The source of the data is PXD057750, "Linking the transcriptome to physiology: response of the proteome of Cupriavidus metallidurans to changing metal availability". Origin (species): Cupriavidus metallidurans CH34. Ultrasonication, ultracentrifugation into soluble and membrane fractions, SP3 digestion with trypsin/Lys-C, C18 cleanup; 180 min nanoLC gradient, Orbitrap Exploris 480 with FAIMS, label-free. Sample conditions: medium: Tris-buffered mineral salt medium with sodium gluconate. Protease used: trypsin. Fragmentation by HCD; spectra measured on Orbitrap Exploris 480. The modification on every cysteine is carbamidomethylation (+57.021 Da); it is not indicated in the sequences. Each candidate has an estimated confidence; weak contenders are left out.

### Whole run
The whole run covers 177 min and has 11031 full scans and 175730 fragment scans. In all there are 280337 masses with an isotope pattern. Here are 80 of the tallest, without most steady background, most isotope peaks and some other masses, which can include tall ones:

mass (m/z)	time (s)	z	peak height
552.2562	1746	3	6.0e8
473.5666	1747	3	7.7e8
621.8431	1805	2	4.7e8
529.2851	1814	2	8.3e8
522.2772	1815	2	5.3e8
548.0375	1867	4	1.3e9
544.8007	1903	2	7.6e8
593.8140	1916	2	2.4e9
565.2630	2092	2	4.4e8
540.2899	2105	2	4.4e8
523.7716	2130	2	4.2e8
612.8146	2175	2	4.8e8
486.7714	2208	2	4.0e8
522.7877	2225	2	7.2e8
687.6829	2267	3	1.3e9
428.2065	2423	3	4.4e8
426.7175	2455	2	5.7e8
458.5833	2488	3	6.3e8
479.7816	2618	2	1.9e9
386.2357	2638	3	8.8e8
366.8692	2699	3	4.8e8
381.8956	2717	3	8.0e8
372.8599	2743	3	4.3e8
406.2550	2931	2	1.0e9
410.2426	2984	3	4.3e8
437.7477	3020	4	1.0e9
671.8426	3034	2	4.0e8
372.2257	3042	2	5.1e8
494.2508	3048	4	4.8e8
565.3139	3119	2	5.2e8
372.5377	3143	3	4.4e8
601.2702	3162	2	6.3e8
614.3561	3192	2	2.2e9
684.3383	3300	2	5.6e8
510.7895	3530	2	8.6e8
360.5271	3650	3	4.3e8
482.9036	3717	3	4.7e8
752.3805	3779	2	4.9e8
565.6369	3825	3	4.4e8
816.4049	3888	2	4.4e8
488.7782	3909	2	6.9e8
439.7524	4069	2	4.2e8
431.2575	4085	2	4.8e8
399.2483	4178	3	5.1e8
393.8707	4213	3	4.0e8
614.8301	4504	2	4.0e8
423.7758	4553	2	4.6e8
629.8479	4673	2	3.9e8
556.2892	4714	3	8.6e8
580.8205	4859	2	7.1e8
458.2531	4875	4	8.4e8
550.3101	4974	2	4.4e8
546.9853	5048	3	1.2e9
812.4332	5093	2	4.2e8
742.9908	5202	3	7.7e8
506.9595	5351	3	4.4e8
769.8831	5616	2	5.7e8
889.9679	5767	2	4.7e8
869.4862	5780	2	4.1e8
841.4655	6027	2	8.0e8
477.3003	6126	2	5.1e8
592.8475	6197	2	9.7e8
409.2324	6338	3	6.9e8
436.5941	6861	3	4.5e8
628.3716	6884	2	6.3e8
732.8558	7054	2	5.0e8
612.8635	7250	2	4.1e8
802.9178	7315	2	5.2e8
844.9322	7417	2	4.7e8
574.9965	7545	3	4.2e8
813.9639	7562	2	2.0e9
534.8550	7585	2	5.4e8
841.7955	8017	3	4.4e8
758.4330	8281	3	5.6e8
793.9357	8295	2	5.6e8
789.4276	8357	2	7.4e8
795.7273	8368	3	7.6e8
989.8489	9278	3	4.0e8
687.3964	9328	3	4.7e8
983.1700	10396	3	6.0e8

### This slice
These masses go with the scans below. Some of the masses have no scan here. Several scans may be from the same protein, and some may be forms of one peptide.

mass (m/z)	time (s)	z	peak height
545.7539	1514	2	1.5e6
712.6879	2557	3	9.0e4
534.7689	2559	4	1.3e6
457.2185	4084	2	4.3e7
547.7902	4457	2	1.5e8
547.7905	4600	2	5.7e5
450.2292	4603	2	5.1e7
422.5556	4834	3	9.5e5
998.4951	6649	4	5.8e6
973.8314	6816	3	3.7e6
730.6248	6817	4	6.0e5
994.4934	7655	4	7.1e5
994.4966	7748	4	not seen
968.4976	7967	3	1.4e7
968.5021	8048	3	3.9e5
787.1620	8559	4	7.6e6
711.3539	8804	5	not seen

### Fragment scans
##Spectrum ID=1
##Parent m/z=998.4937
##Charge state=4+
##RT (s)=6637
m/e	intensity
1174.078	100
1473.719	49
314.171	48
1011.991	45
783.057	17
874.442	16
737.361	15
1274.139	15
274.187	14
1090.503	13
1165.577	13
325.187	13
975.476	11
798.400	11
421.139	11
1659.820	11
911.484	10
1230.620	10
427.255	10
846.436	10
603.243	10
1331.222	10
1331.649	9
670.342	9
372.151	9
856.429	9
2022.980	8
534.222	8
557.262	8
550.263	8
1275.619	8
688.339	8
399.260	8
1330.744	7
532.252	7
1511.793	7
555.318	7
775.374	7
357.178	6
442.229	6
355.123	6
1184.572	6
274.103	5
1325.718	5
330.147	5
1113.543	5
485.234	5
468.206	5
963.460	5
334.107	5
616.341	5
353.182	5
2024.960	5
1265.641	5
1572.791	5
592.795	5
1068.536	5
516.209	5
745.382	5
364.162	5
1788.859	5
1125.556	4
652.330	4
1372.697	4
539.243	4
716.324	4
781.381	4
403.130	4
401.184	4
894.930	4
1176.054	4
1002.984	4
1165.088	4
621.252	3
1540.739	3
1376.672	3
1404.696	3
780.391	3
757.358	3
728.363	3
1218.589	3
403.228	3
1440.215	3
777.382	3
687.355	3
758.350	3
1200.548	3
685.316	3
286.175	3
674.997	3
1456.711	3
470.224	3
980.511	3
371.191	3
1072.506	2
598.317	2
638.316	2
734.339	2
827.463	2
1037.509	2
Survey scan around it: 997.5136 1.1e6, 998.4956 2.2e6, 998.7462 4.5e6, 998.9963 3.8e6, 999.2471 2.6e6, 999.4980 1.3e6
Peak assignments:
* 1174.078 = y21++
* 1473.719 = y13
* 314.171 = b3
* 1011.991 = y18++
* 783.057 = y21+++
* 737.361 = y13++
* 1274.139 = y23++
* 274.187 = y2
* 1090.503 = y9
* 1165.577 = y21-NH3++
* 325.187 = internal IPN
* 975.476 = y8
* 798.400 = b7
* 421.139 = internal SDAM(ox)
* 1659.820 = y15
* 911.484 = b8
* 1230.620 = y22++
* 427.255 = b4
* 846.436 = y7
* 670.342 = b6
* 372.151 = internal QDQ
* 2022.980 = y18
* 550.263 = internal PHESV
* 1275.619 = y11
* 688.339 = internal PNLPHE
* 399.260 = a4
* 555.318 = b5
* 357.178 = internal IQD
* 442.229 = internal AEIQ
* 1184.572 = b11
* 274.103 = internal SDA
* 1113.543 = b10
* 485.234 = internal IQDQ
* 963.460 = y17++
* 334.107 = internal DAM(ox)
* 616.341 = y5
* 353.182 = internal EIQ-H2O
* 1265.641 = y23-NH3++
* 1572.791 = y14
* 1068.536 = y19++
* 745.382 = y6
* 364.162 = internal PHE
* 1788.859 = y16
* 1125.556 = y20++
* 652.330 = b6-H2O
* 781.381 = b7-NH3
* 894.930 = y16++
* 1002.984 = y18-H2O++
* 1165.088 = y21-H2O++
* 1540.739 = y28++
* 1376.672 = y12
* 780.391 = b7-H2O
* 728.363 = y6-NH3
* 1218.589 = y10
* 403.228 = y3
* 286.175 = a3
* 674.997 = y18+++
* 980.511 = b9-H2O
* 371.191 = internal EIQ
* 638.316 = y11++
Top hit: LAEIQDQISDAM(ox)LSIPNLPHESVPTGKDETENVEVR
How sure: very high, 99%
Protein: Serine--tRNA ligase (serS, Q1LQJ5)

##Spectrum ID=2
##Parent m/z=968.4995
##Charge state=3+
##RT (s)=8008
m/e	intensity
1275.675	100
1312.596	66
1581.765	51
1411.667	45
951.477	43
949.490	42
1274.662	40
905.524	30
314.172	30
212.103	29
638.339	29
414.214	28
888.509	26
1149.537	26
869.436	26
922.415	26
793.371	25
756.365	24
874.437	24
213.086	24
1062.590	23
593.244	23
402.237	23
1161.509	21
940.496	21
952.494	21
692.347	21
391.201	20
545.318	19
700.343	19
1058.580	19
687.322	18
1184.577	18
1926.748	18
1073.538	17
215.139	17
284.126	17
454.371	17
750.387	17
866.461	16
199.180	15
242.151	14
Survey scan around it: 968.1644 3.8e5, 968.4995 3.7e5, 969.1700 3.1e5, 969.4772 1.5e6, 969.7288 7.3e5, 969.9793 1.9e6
Peak assignments:
* 1275.675 = y12
* 1411.667 = b13-NH3
* 951.477 = y9
* 314.172 = b3
* 638.339 = y12++
* 402.237 = y4
* 700.343 = y7-NH3
* 1184.577 = b11
* 242.151 = y5-H2O++
Top hit: LAEIQDQISDAMLSIPNLPHESVPTGK
How sure: low, 60%
Protein: Serine--tRNA ligase (serS, Q1LQJ5), if the peptide is right

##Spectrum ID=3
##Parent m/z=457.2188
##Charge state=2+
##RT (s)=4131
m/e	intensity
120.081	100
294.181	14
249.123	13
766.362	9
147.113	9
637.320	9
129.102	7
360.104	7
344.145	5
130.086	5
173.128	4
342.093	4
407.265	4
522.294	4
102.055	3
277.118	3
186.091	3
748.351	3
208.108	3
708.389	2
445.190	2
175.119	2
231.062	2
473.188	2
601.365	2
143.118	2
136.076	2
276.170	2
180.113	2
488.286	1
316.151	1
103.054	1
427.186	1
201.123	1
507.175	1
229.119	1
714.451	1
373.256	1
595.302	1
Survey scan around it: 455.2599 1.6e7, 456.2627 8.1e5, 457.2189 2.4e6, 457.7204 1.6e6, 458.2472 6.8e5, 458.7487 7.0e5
Peak assignments:
* 120.081 = imm F
* 294.181 = y2
* 249.123 = a2
* 766.362 = y6
* 147.113 = y1
* 637.320 = y5
* 129.102 = y1-H2O
* 360.104 = internal EDD
* 344.145 = internal DDL
* 130.086 = y1-NH3
* 342.093 = internal EDD-H2O
* 407.265 = y3
* 522.294 = y4
* 102.055 = imm E
* 277.118 = b2
* 748.351 = y6-H2O
* 231.062 = internal DD
* 473.188 = internal EDDL
* 276.170 = y2-H2O
* 201.123 = internal DL-CO
* 507.175 = b4
* 229.119 = internal DL
Top hit: FEDDLFK
How sure: very high, 99%
Protein: Serine--tRNA ligase (serS, Q1LQJ5)

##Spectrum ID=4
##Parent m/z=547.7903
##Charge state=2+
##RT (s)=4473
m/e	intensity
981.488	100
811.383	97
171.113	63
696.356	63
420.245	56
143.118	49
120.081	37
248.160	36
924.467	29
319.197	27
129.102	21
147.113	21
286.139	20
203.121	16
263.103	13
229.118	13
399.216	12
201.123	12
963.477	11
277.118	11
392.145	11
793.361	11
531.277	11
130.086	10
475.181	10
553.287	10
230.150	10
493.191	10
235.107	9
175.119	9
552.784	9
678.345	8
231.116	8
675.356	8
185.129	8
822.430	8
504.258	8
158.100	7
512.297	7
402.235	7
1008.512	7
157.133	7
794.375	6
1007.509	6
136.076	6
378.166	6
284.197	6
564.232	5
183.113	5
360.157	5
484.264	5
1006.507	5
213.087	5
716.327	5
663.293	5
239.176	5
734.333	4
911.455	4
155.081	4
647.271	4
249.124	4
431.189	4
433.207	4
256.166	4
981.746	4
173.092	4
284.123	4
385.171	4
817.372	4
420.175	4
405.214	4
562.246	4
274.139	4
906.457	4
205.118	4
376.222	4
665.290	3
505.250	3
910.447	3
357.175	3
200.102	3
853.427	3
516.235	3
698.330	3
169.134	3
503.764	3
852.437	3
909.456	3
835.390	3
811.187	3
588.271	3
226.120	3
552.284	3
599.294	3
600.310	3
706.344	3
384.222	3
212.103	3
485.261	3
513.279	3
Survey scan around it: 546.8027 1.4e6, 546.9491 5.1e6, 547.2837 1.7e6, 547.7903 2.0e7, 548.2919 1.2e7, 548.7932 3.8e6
Peak assignments:
* 981.488 = y9
* 811.383 = y7
* 171.113 = b2
* 696.356 = y6
* 420.245 = y4
* 143.118 = a2
* 120.081 = imm F
* 248.160 = y2
* 924.467 = y8
* 319.197 = y3
* 129.102 = y1-H2O
* 147.113 = y1
* 286.139 = internal GLD
* 263.103 = internal DF
* 229.118 = internal LD
* 201.123 = internal LD-CO
* 963.477 = y9-H2O
* 277.118 = internal FE
* 392.145 = internal DFE
* 531.277 = y5-H2O
* 130.086 = y1-NH3
* 230.150 = y2-H2O
* 493.191 = internal DFET
* 235.107 = internal DF-CO
* 678.345 = y6-H2O
* 402.235 = y4-H2O
* 378.166 = internal FET
* 284.197 = b3
* 360.157 = internal FET-H2O
* 155.081 = internal TA-H2O
* 249.124 = internal FE-CO
* 433.207 = internal GLDF
* 173.092 = internal TA
* 274.139 = internal TAT
* 906.457 = y8-H2O
Top hit: LGLDFETATK
How sure: very high, 99%
Protein: Serine--tRNA ligase (serS, Q1LQJ5)
Further peaks fit a co-eluting peptide: MVVGFPPGGPVDTHAR/3 at m/z 546.28, with y1 175.119, b2 231.116, y4 484.264, y8 852.437, y9 909.456, y10 1006.507

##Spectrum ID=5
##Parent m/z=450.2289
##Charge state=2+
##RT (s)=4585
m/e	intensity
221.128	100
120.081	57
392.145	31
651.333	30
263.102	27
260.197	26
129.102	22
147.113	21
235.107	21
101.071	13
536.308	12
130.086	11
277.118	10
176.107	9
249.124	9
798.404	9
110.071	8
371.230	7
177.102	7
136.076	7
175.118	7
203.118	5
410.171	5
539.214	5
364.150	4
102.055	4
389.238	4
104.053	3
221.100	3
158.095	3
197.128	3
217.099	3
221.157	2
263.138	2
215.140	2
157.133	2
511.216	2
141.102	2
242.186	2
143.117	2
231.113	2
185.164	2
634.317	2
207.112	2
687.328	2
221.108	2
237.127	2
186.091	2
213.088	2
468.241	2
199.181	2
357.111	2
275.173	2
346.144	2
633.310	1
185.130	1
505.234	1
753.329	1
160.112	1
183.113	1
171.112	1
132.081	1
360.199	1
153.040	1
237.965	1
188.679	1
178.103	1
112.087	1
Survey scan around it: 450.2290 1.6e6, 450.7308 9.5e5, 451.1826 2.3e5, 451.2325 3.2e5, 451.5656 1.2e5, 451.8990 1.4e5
Peak assignments:
* 221.128 = a2
* 120.081 = imm F
* 392.145 = internal DFE
* 651.333 = y5
* 263.102 = internal FD
* 260.197 = y2
* 129.102 = y1-H2O
* 147.113 = y1
* 235.107 = internal FD-CO
* 536.308 = y4
* 130.086 = y1-NH3
* 277.118 = internal FE
* 249.124 = b2
* 798.404 = y6
* 371.230 = y3-H2O
* 410.171 = internal FDF
* 539.214 = internal FDFE
* 364.150 = b3
* 102.055 = imm E
* 389.238 = y3
* 511.216 = b4
* 242.186 = y2-H2O
* 231.113 = b2-H2O
* 346.144 = b3-H2O
Top hit: TFDFEIK
How sure: very high, 99%
Protein: Serine--tRNA ligase (serS, Q1LQJ5)

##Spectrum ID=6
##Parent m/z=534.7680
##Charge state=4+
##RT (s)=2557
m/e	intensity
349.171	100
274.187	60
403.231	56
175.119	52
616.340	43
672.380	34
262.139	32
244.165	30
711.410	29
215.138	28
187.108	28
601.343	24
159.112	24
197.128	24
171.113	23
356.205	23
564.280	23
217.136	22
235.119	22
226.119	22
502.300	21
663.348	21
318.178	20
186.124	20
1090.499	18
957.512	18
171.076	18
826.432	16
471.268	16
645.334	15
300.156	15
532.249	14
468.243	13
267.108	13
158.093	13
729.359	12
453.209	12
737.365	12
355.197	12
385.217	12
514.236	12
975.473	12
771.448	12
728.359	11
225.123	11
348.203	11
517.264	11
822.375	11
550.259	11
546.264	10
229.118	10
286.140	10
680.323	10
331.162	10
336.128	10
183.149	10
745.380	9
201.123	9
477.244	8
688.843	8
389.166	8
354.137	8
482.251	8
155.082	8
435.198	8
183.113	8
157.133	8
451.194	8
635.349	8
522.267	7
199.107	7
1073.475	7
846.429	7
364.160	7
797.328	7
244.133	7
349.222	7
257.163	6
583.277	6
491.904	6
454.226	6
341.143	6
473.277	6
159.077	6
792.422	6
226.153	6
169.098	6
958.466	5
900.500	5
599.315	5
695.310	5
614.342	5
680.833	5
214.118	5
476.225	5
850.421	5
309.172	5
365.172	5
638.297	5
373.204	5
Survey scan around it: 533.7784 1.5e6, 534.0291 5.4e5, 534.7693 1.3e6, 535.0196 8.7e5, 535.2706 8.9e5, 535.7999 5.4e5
Compared with scan 1, this peptide measures about 1854.90 Da lighter. Recurring here: that scan's y2, y3, y5, y6, y7, y8, y9 and y13++.
Peak assignments:
* 274.187 = y2
* 403.231 = y3
* 175.119 = y1
* 616.340 = y5
* 564.280 = b5
* 502.300 = y4
* 663.348 = b6
* 1090.499 = y9
* 645.334 = b6-H2O
* 300.156 = y5-NH3++
* 158.093 = y1-NH3
* 453.209 = internal HESV
* 737.365 = y13++
* 355.197 = internal VPTG
* 385.217 = y3-H2O
* 975.473 = y8
* 728.359 = y6-NH3
* 348.203 = b3
* 550.259 = internal PHESV
* 546.264 = b5-H2O
* 680.323 = y12-NH3++
* 183.149 = a2
* 745.380 = y6
* 477.244 = b4
* 688.843 = y12++
* 451.194 = internal PHES
* 635.349 = a6
* 1073.475 = y9-NH3
* 846.429 = y7
* 364.160 = internal PHE
* 257.163 = y2-NH3
* 491.904 = y13+++
* 599.315 = y5-NH3
Top hit: LPHESVPTGKDETENVEVR
How sure: very high, 99%
Protein: Serine--tRNA ligase (serS, Q1LQJ5)

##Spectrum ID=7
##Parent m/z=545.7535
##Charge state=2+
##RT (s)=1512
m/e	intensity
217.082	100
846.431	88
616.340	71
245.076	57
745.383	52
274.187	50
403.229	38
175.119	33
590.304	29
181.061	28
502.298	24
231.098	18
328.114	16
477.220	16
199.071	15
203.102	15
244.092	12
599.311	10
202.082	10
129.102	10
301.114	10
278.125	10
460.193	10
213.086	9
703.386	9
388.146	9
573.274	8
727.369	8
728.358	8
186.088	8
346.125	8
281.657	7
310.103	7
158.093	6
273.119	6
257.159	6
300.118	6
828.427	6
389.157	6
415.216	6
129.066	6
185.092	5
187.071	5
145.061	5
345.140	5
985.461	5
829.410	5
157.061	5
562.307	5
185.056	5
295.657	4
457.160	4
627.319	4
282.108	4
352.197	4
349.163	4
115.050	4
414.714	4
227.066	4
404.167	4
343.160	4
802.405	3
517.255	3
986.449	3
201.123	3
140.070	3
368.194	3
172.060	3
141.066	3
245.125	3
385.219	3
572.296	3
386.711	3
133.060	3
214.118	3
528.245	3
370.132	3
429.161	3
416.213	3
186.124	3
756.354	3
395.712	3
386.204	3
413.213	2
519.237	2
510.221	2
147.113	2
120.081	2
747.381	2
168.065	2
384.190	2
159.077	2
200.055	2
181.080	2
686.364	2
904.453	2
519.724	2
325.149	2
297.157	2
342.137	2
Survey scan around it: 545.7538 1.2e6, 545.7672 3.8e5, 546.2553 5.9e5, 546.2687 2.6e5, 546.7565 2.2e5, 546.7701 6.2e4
Compared with scan 6, this peptide measures about 1045.55 Da lighter. Shared peaks include scan 6's y1, y2, y3, y4, y5, y6 and y7.
Peak assignments:
* 217.082 = a2
* 846.431 = y7
* 616.340 = y5
* 245.076 = b2
* 745.383 = y6
* 274.187 = y2
* 403.229 = y3
* 175.119 = y1
* 502.298 = y4
* 231.098 = internal ET
* 328.114 = b3-H2O
* 203.102 = internal ET-CO
* 244.092 = internal EN
* 599.311 = y5-NH3
* 213.086 = internal ET-H2O
* 727.369 = y6-H2O
* 728.358 = y6-NH3
* 346.125 = b3
* 158.093 = y1-NH3
* 257.159 = y2-NH3
* 828.427 = y7-H2O
* 345.140 = internal TEN
* 829.410 = y7-NH3
* 457.160 = b4-H2O
* 414.714 = y7-H2O++
* 227.066 = b2-H2O
* 343.160 = internal ENV
* 385.219 = y3-H2O
* 214.118 = internal NV
* 186.124 = internal NV-CO
* 386.204 = y3-NH3
* 325.149 = internal ENV-H2O
Top hit: DETENVEVR
How sure: very high, 99%
Protein: Serine--tRNA ligase (serS, Q1LQJ5)

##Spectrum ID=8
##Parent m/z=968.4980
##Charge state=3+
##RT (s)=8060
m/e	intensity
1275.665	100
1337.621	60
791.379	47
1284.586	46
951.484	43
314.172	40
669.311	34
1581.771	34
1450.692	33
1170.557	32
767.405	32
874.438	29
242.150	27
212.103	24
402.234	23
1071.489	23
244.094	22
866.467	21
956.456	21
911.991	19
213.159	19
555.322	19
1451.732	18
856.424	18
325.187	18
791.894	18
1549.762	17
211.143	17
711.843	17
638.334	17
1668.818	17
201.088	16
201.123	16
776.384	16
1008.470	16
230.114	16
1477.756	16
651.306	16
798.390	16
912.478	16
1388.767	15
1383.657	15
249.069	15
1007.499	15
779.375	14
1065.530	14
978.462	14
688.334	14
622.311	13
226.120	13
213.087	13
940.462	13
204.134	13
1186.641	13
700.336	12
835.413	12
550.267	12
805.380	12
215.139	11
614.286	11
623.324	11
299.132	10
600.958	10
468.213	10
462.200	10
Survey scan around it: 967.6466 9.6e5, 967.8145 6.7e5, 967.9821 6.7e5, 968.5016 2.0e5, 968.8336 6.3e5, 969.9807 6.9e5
Compared with scan 1, this peptide measures about 1087.47 Da lighter. Recurring here: that scan's b3, b5 and b7.
Peak assignments:
* 1275.665 = y12
* 951.484 = y9
* 314.172 = b3
* 242.150 = y5-H2O++
* 402.234 = y4
* 555.322 = b5
* 325.187 = internal IPN
* 638.334 = y12++
* 798.390 = b7
* 1388.767 = y13
* 204.134 = y2
Top hit: LAEIQDQISDAMLSIPNLPHESVPTGK
How sure: high, 90%
Protein: Serine--tRNA ligase (serS, Q1LQJ5)
Further peaks fit a co-eluting peptide: ALIDWHAAEGTDGIVIVGTTGESPTVNVDEHCELIR/4 at m/z 969.48, with y7 956.456, y8 1071.489, y9 1170.557, y11 1383.657, b14 1450.692, b15 1549.762, y13 1581.771

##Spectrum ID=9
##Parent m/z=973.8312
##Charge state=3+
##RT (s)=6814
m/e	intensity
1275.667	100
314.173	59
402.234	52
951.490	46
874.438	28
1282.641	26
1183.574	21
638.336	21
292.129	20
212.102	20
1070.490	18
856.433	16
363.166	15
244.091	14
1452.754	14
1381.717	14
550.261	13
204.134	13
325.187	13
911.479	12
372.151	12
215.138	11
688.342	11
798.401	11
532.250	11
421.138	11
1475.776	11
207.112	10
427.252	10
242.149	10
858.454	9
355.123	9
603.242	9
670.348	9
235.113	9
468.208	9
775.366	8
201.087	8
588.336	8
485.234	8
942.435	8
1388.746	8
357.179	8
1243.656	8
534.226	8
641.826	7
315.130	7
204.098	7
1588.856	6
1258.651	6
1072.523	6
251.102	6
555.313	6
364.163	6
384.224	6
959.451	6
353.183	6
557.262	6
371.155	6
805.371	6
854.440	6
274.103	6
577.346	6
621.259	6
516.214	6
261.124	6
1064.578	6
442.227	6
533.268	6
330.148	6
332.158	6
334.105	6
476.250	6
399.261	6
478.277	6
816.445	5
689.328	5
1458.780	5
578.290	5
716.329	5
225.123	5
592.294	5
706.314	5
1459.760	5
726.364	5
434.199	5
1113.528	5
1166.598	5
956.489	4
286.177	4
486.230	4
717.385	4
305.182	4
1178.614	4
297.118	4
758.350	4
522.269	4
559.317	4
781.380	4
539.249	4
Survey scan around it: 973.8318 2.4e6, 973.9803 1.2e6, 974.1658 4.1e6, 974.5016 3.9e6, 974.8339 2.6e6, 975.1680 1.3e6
Against scan 8, the neutral mass is about 16.00 Da heavier. The peaks in common include that scan's b5, b7, y2, y4, y9, y12, y12++ and y13.
Peak assignments:
* 1275.667 = y12
* 314.173 = b3
* 402.234 = y4
* 951.490 = y9
* 638.336 = y12++
* 212.102 = internal PN
* 244.091 = internal QD
* 550.261 = internal PHESV
* 204.134 = y2
* 325.187 = internal IPN
* 911.479 = b8
* 372.151 = internal QDQ
* 688.342 = internal PNLPHE
* 798.401 = b7
* 421.138 = internal SDAM(ox)
* 1475.776 = y14
* 427.252 = b4
* 242.149 = y5-H2O++
* 670.348 = b6
* 201.087 = internal AE
* 588.336 = y6
* 485.234 = internal IQDQ
* 1388.746 = y13
* 357.179 = internal IQD
* 1588.856 = y15
* 1258.651 = y12-NH3
* 555.313 = b5
* 364.163 = internal PHE
* 384.224 = y4-H2O
* 854.440 = y8
* 274.103 = internal SDA
* 261.124 = internal M(ox)L
* 1064.578 = y10
* 442.227 = internal AEIQ
* 334.105 = internal DAM(ox)
* 476.250 = y9++
* 399.261 = a4
* 1458.780 = y14-NH3
* 1113.528 = b10
* 1166.598 = b21++
* 286.177 = a3
* 717.385 = y7
* 305.182 = y3
* 1178.614 = y11
* 781.380 = b7-NH3
Top hit: LAEIQDQISDAM(ox)LSIPNLPHESVPTGK
How sure: very high, 99%
Protein: Serine--tRNA ligase (serS, Q1LQJ5)

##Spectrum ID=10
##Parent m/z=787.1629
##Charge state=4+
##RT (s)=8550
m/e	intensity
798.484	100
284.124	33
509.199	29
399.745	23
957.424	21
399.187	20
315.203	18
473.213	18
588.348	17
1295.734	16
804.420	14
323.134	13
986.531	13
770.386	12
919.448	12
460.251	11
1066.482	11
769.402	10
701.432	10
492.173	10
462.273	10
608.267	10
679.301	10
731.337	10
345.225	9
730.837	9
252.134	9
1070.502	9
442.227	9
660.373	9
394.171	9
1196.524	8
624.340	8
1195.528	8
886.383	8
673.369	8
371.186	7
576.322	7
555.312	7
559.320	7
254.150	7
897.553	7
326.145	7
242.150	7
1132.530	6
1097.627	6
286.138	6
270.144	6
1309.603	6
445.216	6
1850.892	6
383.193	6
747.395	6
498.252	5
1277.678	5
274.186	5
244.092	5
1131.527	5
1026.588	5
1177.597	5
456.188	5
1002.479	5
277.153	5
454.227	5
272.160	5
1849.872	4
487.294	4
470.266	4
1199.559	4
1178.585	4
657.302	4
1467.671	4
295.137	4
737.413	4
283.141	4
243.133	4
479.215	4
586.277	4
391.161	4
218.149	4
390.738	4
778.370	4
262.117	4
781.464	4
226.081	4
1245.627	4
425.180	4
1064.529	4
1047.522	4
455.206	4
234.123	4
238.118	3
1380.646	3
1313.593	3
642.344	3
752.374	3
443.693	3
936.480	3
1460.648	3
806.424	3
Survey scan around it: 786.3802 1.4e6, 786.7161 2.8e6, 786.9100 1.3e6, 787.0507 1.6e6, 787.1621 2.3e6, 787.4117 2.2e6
Peak assignments:
* 798.484 = y7
* 399.745 = y7++
* 957.424 = b10
* 399.187 = internal PTAE
* 588.348 = y5
* 1295.734 = y12
* 701.432 = y6
* 731.337 = b14++ 13C
* 730.837 = b14++
* 252.134 = internal PTA-H2O
* 1070.502 = b11
* 886.383 = b9
* 897.553 = y8
* 1097.627 = y10
* 270.144 = internal PTA
* 498.252 = internal PTAEV
* 274.186 = y2
* 244.092 = internal GGE
* 1026.588 = y9
* 454.227 = b5-NH3
* 1849.872 = b17
* 487.294 = y4
* 470.266 = y4-NH3
* 1199.559 = b12
* 657.302 = b13++
* 479.215 = b10++
* 586.277 = b6
* 391.161 = internal ENF
* 390.738 = y7-H2O++
* 781.464 = y7-NH3
* 226.081 = internal GGE-H2O
* 425.180 = internal NFY
* 1313.593 = b13
* 443.693 = b9++
* 1460.648 = b14
Top hit: KVGGEDGQDAIENFYLIPTAEVPLTNVVR isolated at M+1
How sure: very high, 99%
Protein: Serine--tRNA ligase (serS, Q1LQJ5)

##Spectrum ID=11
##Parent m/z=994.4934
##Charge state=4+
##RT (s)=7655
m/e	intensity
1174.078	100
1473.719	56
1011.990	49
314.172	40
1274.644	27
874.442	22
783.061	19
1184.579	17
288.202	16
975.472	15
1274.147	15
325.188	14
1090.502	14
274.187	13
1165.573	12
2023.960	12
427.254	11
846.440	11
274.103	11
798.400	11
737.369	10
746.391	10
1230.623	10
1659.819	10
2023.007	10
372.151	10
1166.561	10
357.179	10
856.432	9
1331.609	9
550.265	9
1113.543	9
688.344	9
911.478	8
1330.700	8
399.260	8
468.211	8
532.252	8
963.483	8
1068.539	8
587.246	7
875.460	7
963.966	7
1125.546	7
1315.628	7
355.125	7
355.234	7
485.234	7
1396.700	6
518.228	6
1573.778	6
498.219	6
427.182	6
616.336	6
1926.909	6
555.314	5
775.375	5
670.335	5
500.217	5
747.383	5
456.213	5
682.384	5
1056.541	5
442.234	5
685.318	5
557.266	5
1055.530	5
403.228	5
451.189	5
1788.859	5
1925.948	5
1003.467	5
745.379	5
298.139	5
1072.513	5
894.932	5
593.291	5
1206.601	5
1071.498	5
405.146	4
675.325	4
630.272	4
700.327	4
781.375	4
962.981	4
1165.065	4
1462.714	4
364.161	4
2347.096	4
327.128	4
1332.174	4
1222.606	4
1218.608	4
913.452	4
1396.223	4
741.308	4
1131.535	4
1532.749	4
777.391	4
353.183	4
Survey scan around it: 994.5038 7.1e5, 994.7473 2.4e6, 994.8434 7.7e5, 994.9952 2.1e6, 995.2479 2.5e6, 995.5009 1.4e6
Relative to scan 1, the neutral mass is about 16.00 Da lighter. Shared peaks include scan 1's y18, y18++, y19++, y20++, y21++, y21+++, y22++ and y23++. Moved by the same mass, divided by the ion's charge: scan 1's y28++ to 1532.749.
Peak assignments:
* 1174.078 = y21++
* 1473.719 = y13
* 1011.990 = y18++
* 314.172 = b3
* 1274.644 = y23++ 13C
* 783.061 = y21+++
* 1184.579 = b11
* 975.472 = y8
* 1274.147 = y23++
* 325.188 = internal IPN
* 1090.502 = y9
* 274.187 = y2
* 1165.573 = y21-NH3++
* 427.254 = b4
* 846.440 = y7
* 274.103 = internal SDA
* 798.400 = b7
* 737.369 = y13++
* 1230.623 = y22++
* 1659.819 = y15
* 2023.007 = y18
* 372.151 = internal QDQ
* 1166.561 = b11-H2O
* 357.179 = internal IQD
* 550.265 = internal PHESV
* 1113.543 = b10
* 688.344 = internal PNLPHE
* 911.478 = b8
* 1330.700 = y24++
* 399.260 = a4
* 1068.539 = y19++
* 1125.546 = y20++
* 1315.628 = b12
* 485.234 = internal IQDQ
* 616.336 = y5
* 555.314 = b5
* 670.335 = b6
* 403.228 = y3
* 1788.859 = y16
* 1925.948 = y17
* 1003.467 = y18-NH3++
* 745.379 = y6
* 894.932 = y16++
* 405.146 = internal SDAM
* 781.375 = b7-NH3
* 1165.065 = y21-H2O++
* 364.161 = internal PHE
* 1218.608 = y10
* 1396.223 = y25++
* 1532.749 = y28++
Top hit: LAEIQDQISDAMLSIPNLPHESVPTGKDETENVEVR
How sure: very high, 99%
Protein: Serine--tRNA ligase (serS, Q1LQJ5)

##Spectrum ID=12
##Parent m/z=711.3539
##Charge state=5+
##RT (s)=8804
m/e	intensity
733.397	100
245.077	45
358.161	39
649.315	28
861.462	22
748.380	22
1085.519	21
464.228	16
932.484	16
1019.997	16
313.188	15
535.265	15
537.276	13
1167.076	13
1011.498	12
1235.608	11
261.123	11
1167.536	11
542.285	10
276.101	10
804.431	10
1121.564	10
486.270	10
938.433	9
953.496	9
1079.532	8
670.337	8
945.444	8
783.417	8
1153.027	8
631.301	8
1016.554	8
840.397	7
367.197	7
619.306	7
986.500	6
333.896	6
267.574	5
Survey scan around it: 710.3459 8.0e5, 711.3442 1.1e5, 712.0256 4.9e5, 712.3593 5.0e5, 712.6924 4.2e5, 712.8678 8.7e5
Peak assignments:
* 649.315 = y6
* 861.462 = y8
* 748.380 = y7
* 1085.519 = b19++
* 464.228 = y4
* 1019.997 = b18++
* 535.265 = y5
* 945.444 = y16-H2O++
* 631.301 = y6-H2O
Top hit: ALVQLMVDTHTLEHGYTEMYVPYIVNAASMR
How sure: high, 90%
Protein: Serine--tRNA ligase (serS, Q1LQJ5)
Further peaks fit a co-eluting peptide: DELIAQLLGVM(ox)QAPVSGFAR/3 at m/z 711.05, with b2 245.077, b3 358.161, y5 537.276, b5 542.285, b6 670.337, y7 733.397, y8 804.431, y10 1079.532

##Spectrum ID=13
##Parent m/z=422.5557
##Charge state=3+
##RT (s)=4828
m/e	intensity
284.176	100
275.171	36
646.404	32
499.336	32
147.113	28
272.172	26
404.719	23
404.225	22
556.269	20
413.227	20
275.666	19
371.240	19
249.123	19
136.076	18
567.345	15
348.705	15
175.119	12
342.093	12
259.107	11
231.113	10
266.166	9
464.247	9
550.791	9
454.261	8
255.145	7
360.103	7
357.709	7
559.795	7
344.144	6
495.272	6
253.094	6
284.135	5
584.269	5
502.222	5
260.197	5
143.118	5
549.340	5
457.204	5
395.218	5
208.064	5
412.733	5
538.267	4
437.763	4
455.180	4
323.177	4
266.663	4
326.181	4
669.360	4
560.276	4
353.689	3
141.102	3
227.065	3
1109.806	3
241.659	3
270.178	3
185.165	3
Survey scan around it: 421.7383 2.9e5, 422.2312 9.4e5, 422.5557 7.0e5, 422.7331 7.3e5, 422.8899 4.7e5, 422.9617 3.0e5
Peak assignments:
* 646.404 = y5
* 499.336 = y4
* 272.172 = y2
* 371.240 = y3
* 249.123 = a2
* 175.119 = y1
* 342.093 = internal EDD-H2O
* 259.107 = b2-H2O
* 550.791 = y9-H2O++
* 255.145 = y2-NH3
* 360.103 = internal EDD
* 559.795 = y9++
* 344.144 = internal DDL
* 495.272 = y8++
* 437.763 = y7++
* 241.659 = y4-NH3++
Top hit: FEDDLFKVPR
How sure: very high, 99%
Protein: Serine--tRNA ligase (serS, Q1LQJ5)

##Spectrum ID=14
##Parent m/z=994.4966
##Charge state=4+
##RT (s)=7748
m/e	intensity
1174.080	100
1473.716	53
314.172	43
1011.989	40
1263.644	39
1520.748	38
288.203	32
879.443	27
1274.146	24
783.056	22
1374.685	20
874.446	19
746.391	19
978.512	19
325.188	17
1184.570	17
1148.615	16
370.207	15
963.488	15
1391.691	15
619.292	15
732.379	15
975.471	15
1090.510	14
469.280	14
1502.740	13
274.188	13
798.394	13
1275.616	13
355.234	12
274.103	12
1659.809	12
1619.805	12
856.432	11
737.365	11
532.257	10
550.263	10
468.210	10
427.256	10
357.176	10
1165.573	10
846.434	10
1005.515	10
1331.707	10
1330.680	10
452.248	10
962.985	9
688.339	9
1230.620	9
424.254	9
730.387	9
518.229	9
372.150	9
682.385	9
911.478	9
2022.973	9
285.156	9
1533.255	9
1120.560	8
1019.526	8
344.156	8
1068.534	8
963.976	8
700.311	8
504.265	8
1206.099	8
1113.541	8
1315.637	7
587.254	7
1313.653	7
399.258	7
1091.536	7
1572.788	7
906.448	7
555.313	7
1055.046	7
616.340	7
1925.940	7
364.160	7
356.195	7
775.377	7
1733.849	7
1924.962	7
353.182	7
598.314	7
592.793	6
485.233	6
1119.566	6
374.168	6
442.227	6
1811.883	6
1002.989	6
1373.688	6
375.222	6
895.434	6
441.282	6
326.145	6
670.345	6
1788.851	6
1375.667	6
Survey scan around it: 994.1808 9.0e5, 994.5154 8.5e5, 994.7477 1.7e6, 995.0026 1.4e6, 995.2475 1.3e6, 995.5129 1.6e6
The same precursor as scan 11, but 2 min later. Recurring here: scan 11's y18, y18++, y19++, y21++, y21+++, y22++, y23++ and y24++.
Peak assignments:
* 1174.080 = y21++
* 1473.716 = y13
* 314.172 = b3
* 1011.989 = y18++
* 1274.146 = y23++
* 783.056 = y21+++
* 325.188 = internal IPN
* 1184.570 = b11
* 975.471 = y8
* 1090.510 = y9
* 274.188 = y2
* 798.394 = b7
* 1275.616 = y11
* 274.103 = internal SDA
* 1659.809 = y15
* 737.365 = y13++
* 550.263 = internal PHESV
* 427.256 = b4
* 357.176 = internal IQD
* 1165.573 = y21-NH3++
* 846.434 = y7
* 1330.680 = y24++
* 688.339 = internal PNLPHE
* 1230.620 = y22++
* 372.150 = internal QDQ
* 911.478 = b8
* 2022.973 = y18
* 1120.560 = b31+++
* 1068.534 = y19++
* 1113.541 = b10
* 1315.637 = b12
* 399.258 = a4
* 1572.788 = y14
* 555.313 = b5
* 616.340 = y5
* 1925.940 = y17
* 364.160 = internal PHE
* 485.233 = internal IQDQ
* 442.227 = internal AEIQ
* 1002.989 = y18-H2O++
* 670.345 = b6
* 1788.851 = y16
Top hit: LAEIQDQISDAMLSIPNLPHESVPTGKDETENVEVR
How sure: very high, 99%
Protein: Serine--tRNA ligase (serS, Q1LQJ5)
Further peaks fit a co-eluting peptide: AIANVEQNGIVFLDEIDK/2 at m/z 994.52, with b4 370.207, y3 375.222, b5 469.280, y4 504.265, y5 619.292, y6 732.379, y7 879.443, y8 978.512, y10 1148.615

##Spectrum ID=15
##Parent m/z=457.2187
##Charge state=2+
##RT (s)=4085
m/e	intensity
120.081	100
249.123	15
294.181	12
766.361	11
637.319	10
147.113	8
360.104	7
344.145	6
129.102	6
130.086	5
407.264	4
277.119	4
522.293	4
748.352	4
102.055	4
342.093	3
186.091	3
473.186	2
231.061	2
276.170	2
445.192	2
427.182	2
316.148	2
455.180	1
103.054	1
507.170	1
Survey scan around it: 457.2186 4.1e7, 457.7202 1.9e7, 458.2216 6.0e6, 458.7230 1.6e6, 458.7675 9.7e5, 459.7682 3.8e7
The same precursor as scan 3. Shared peaks include scan 3's b2, b4, y1, y2, y3, y4, y5 and y6.
Peak assignments:
* 120.081 = imm F
* 249.123 = a2
* 294.181 = y2
* 766.361 = y6
* 637.319 = y5
* 147.113 = y1
* 360.104 = internal EDD
* 344.145 = internal DDL
* 129.102 = y1-H2O
* 130.086 = y1-NH3
* 407.264 = y3
* 277.119 = b2
* 522.293 = y4
* 748.352 = y6-H2O
* 102.055 = imm E
* 342.093 = internal EDD-H2O
* 473.186 = internal EDDL
* 231.061 = internal DD
* 276.170 = y2-H2O
* 507.170 = b4
Top hit: FEDDLFK
How sure: very high, 99%
Protein: Serine--tRNA ligase (serS, Q1LQJ5)

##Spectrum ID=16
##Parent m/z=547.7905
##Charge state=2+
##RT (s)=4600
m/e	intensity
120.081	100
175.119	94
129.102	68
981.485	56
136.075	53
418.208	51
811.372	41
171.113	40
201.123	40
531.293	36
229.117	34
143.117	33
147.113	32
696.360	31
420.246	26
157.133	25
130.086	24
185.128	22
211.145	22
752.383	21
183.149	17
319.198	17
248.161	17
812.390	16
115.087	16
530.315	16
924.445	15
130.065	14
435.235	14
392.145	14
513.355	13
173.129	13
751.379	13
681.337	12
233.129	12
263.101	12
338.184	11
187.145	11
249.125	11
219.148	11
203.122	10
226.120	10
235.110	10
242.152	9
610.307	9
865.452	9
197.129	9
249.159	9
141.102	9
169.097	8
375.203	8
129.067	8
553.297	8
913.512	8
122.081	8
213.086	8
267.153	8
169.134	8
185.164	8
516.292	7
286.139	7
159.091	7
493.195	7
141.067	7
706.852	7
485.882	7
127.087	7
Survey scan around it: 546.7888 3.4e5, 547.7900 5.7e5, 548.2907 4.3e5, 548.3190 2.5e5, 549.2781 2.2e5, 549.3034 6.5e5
Same precursor as scan 4, but 2 min later. Shared peaks include scan 4's b2, y1, y2, y3, y4, y6 and y9.
Peak assignments:
* 120.081 = imm F
* 129.102 = y1-H2O
* 981.485 = y9
* 171.113 = b2
* 143.117 = a2
* 147.113 = y1
* 696.360 = y6
* 420.246 = y4
* 130.086 = y1-NH3
* 319.198 = y3
* 248.161 = y2
* 392.145 = internal DFE
* 286.139 = internal GLD
* 493.195 = internal DFET
Top hit: LGLDFETATK
How sure: very high, 99%
Protein: Serine--tRNA ligase (serS, Q1LQJ5)

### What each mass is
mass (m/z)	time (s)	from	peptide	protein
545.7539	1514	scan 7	DETENVEVR	serS
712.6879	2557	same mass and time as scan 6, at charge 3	LPHESVPTGKDETENVEVR	serS
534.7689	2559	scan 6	LPHESVPTGKDETENVEVR	serS
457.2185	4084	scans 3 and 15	FEDDLFK	serS
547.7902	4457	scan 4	LGLDFETATK	serS
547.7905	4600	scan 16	LGLDFETATK	serS
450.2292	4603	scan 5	TFDFEIK	serS
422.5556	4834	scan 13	FEDDLFKVPR	serS
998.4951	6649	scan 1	LAEIQDQISDAM(ox)LSIPNLPHESVPTGKDETENVEVR	serS
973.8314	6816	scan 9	LAEIQDQISDAM(ox)LSIPNLPHESVPTGK	serS
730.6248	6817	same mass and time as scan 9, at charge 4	LAEIQDQISDAM(ox)LSIPNLPHESVPTGK	serS
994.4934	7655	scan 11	LAEIQDQISDAMLSIPNLPHESVPTGKDETENVEVR	serS
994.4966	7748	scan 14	LAEIQDQISDAMLSIPNLPHESVPTGKDETENVEVR	serS
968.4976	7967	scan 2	LAEIQDQISDAMLSIPNLPHESVPTGK (uncertain)	serS, if the peptide is right
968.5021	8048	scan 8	LAEIQDQISDAMLSIPNLPHESVPTGK	serS
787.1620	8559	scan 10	KVGGEDGQDAIENFYLIPTAEVPLTNVVR isolated at M+1	serS
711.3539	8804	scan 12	ALVQLMVDTHTLEHGYTEMYVPYIVNAASMR	serS

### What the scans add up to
- Scans 1, 3, 4, 5, 6, 7, 8, 9, 10, 11, 12, 13, 14, 15 and 16: 10 peptides of Serine--tRNA ligase (serS, Q1LQJ5). These scans cover residues 89-124, 131-137, 146-155, 174-204 and 212-250 of its 435 residues. Scan 2 may belong here too.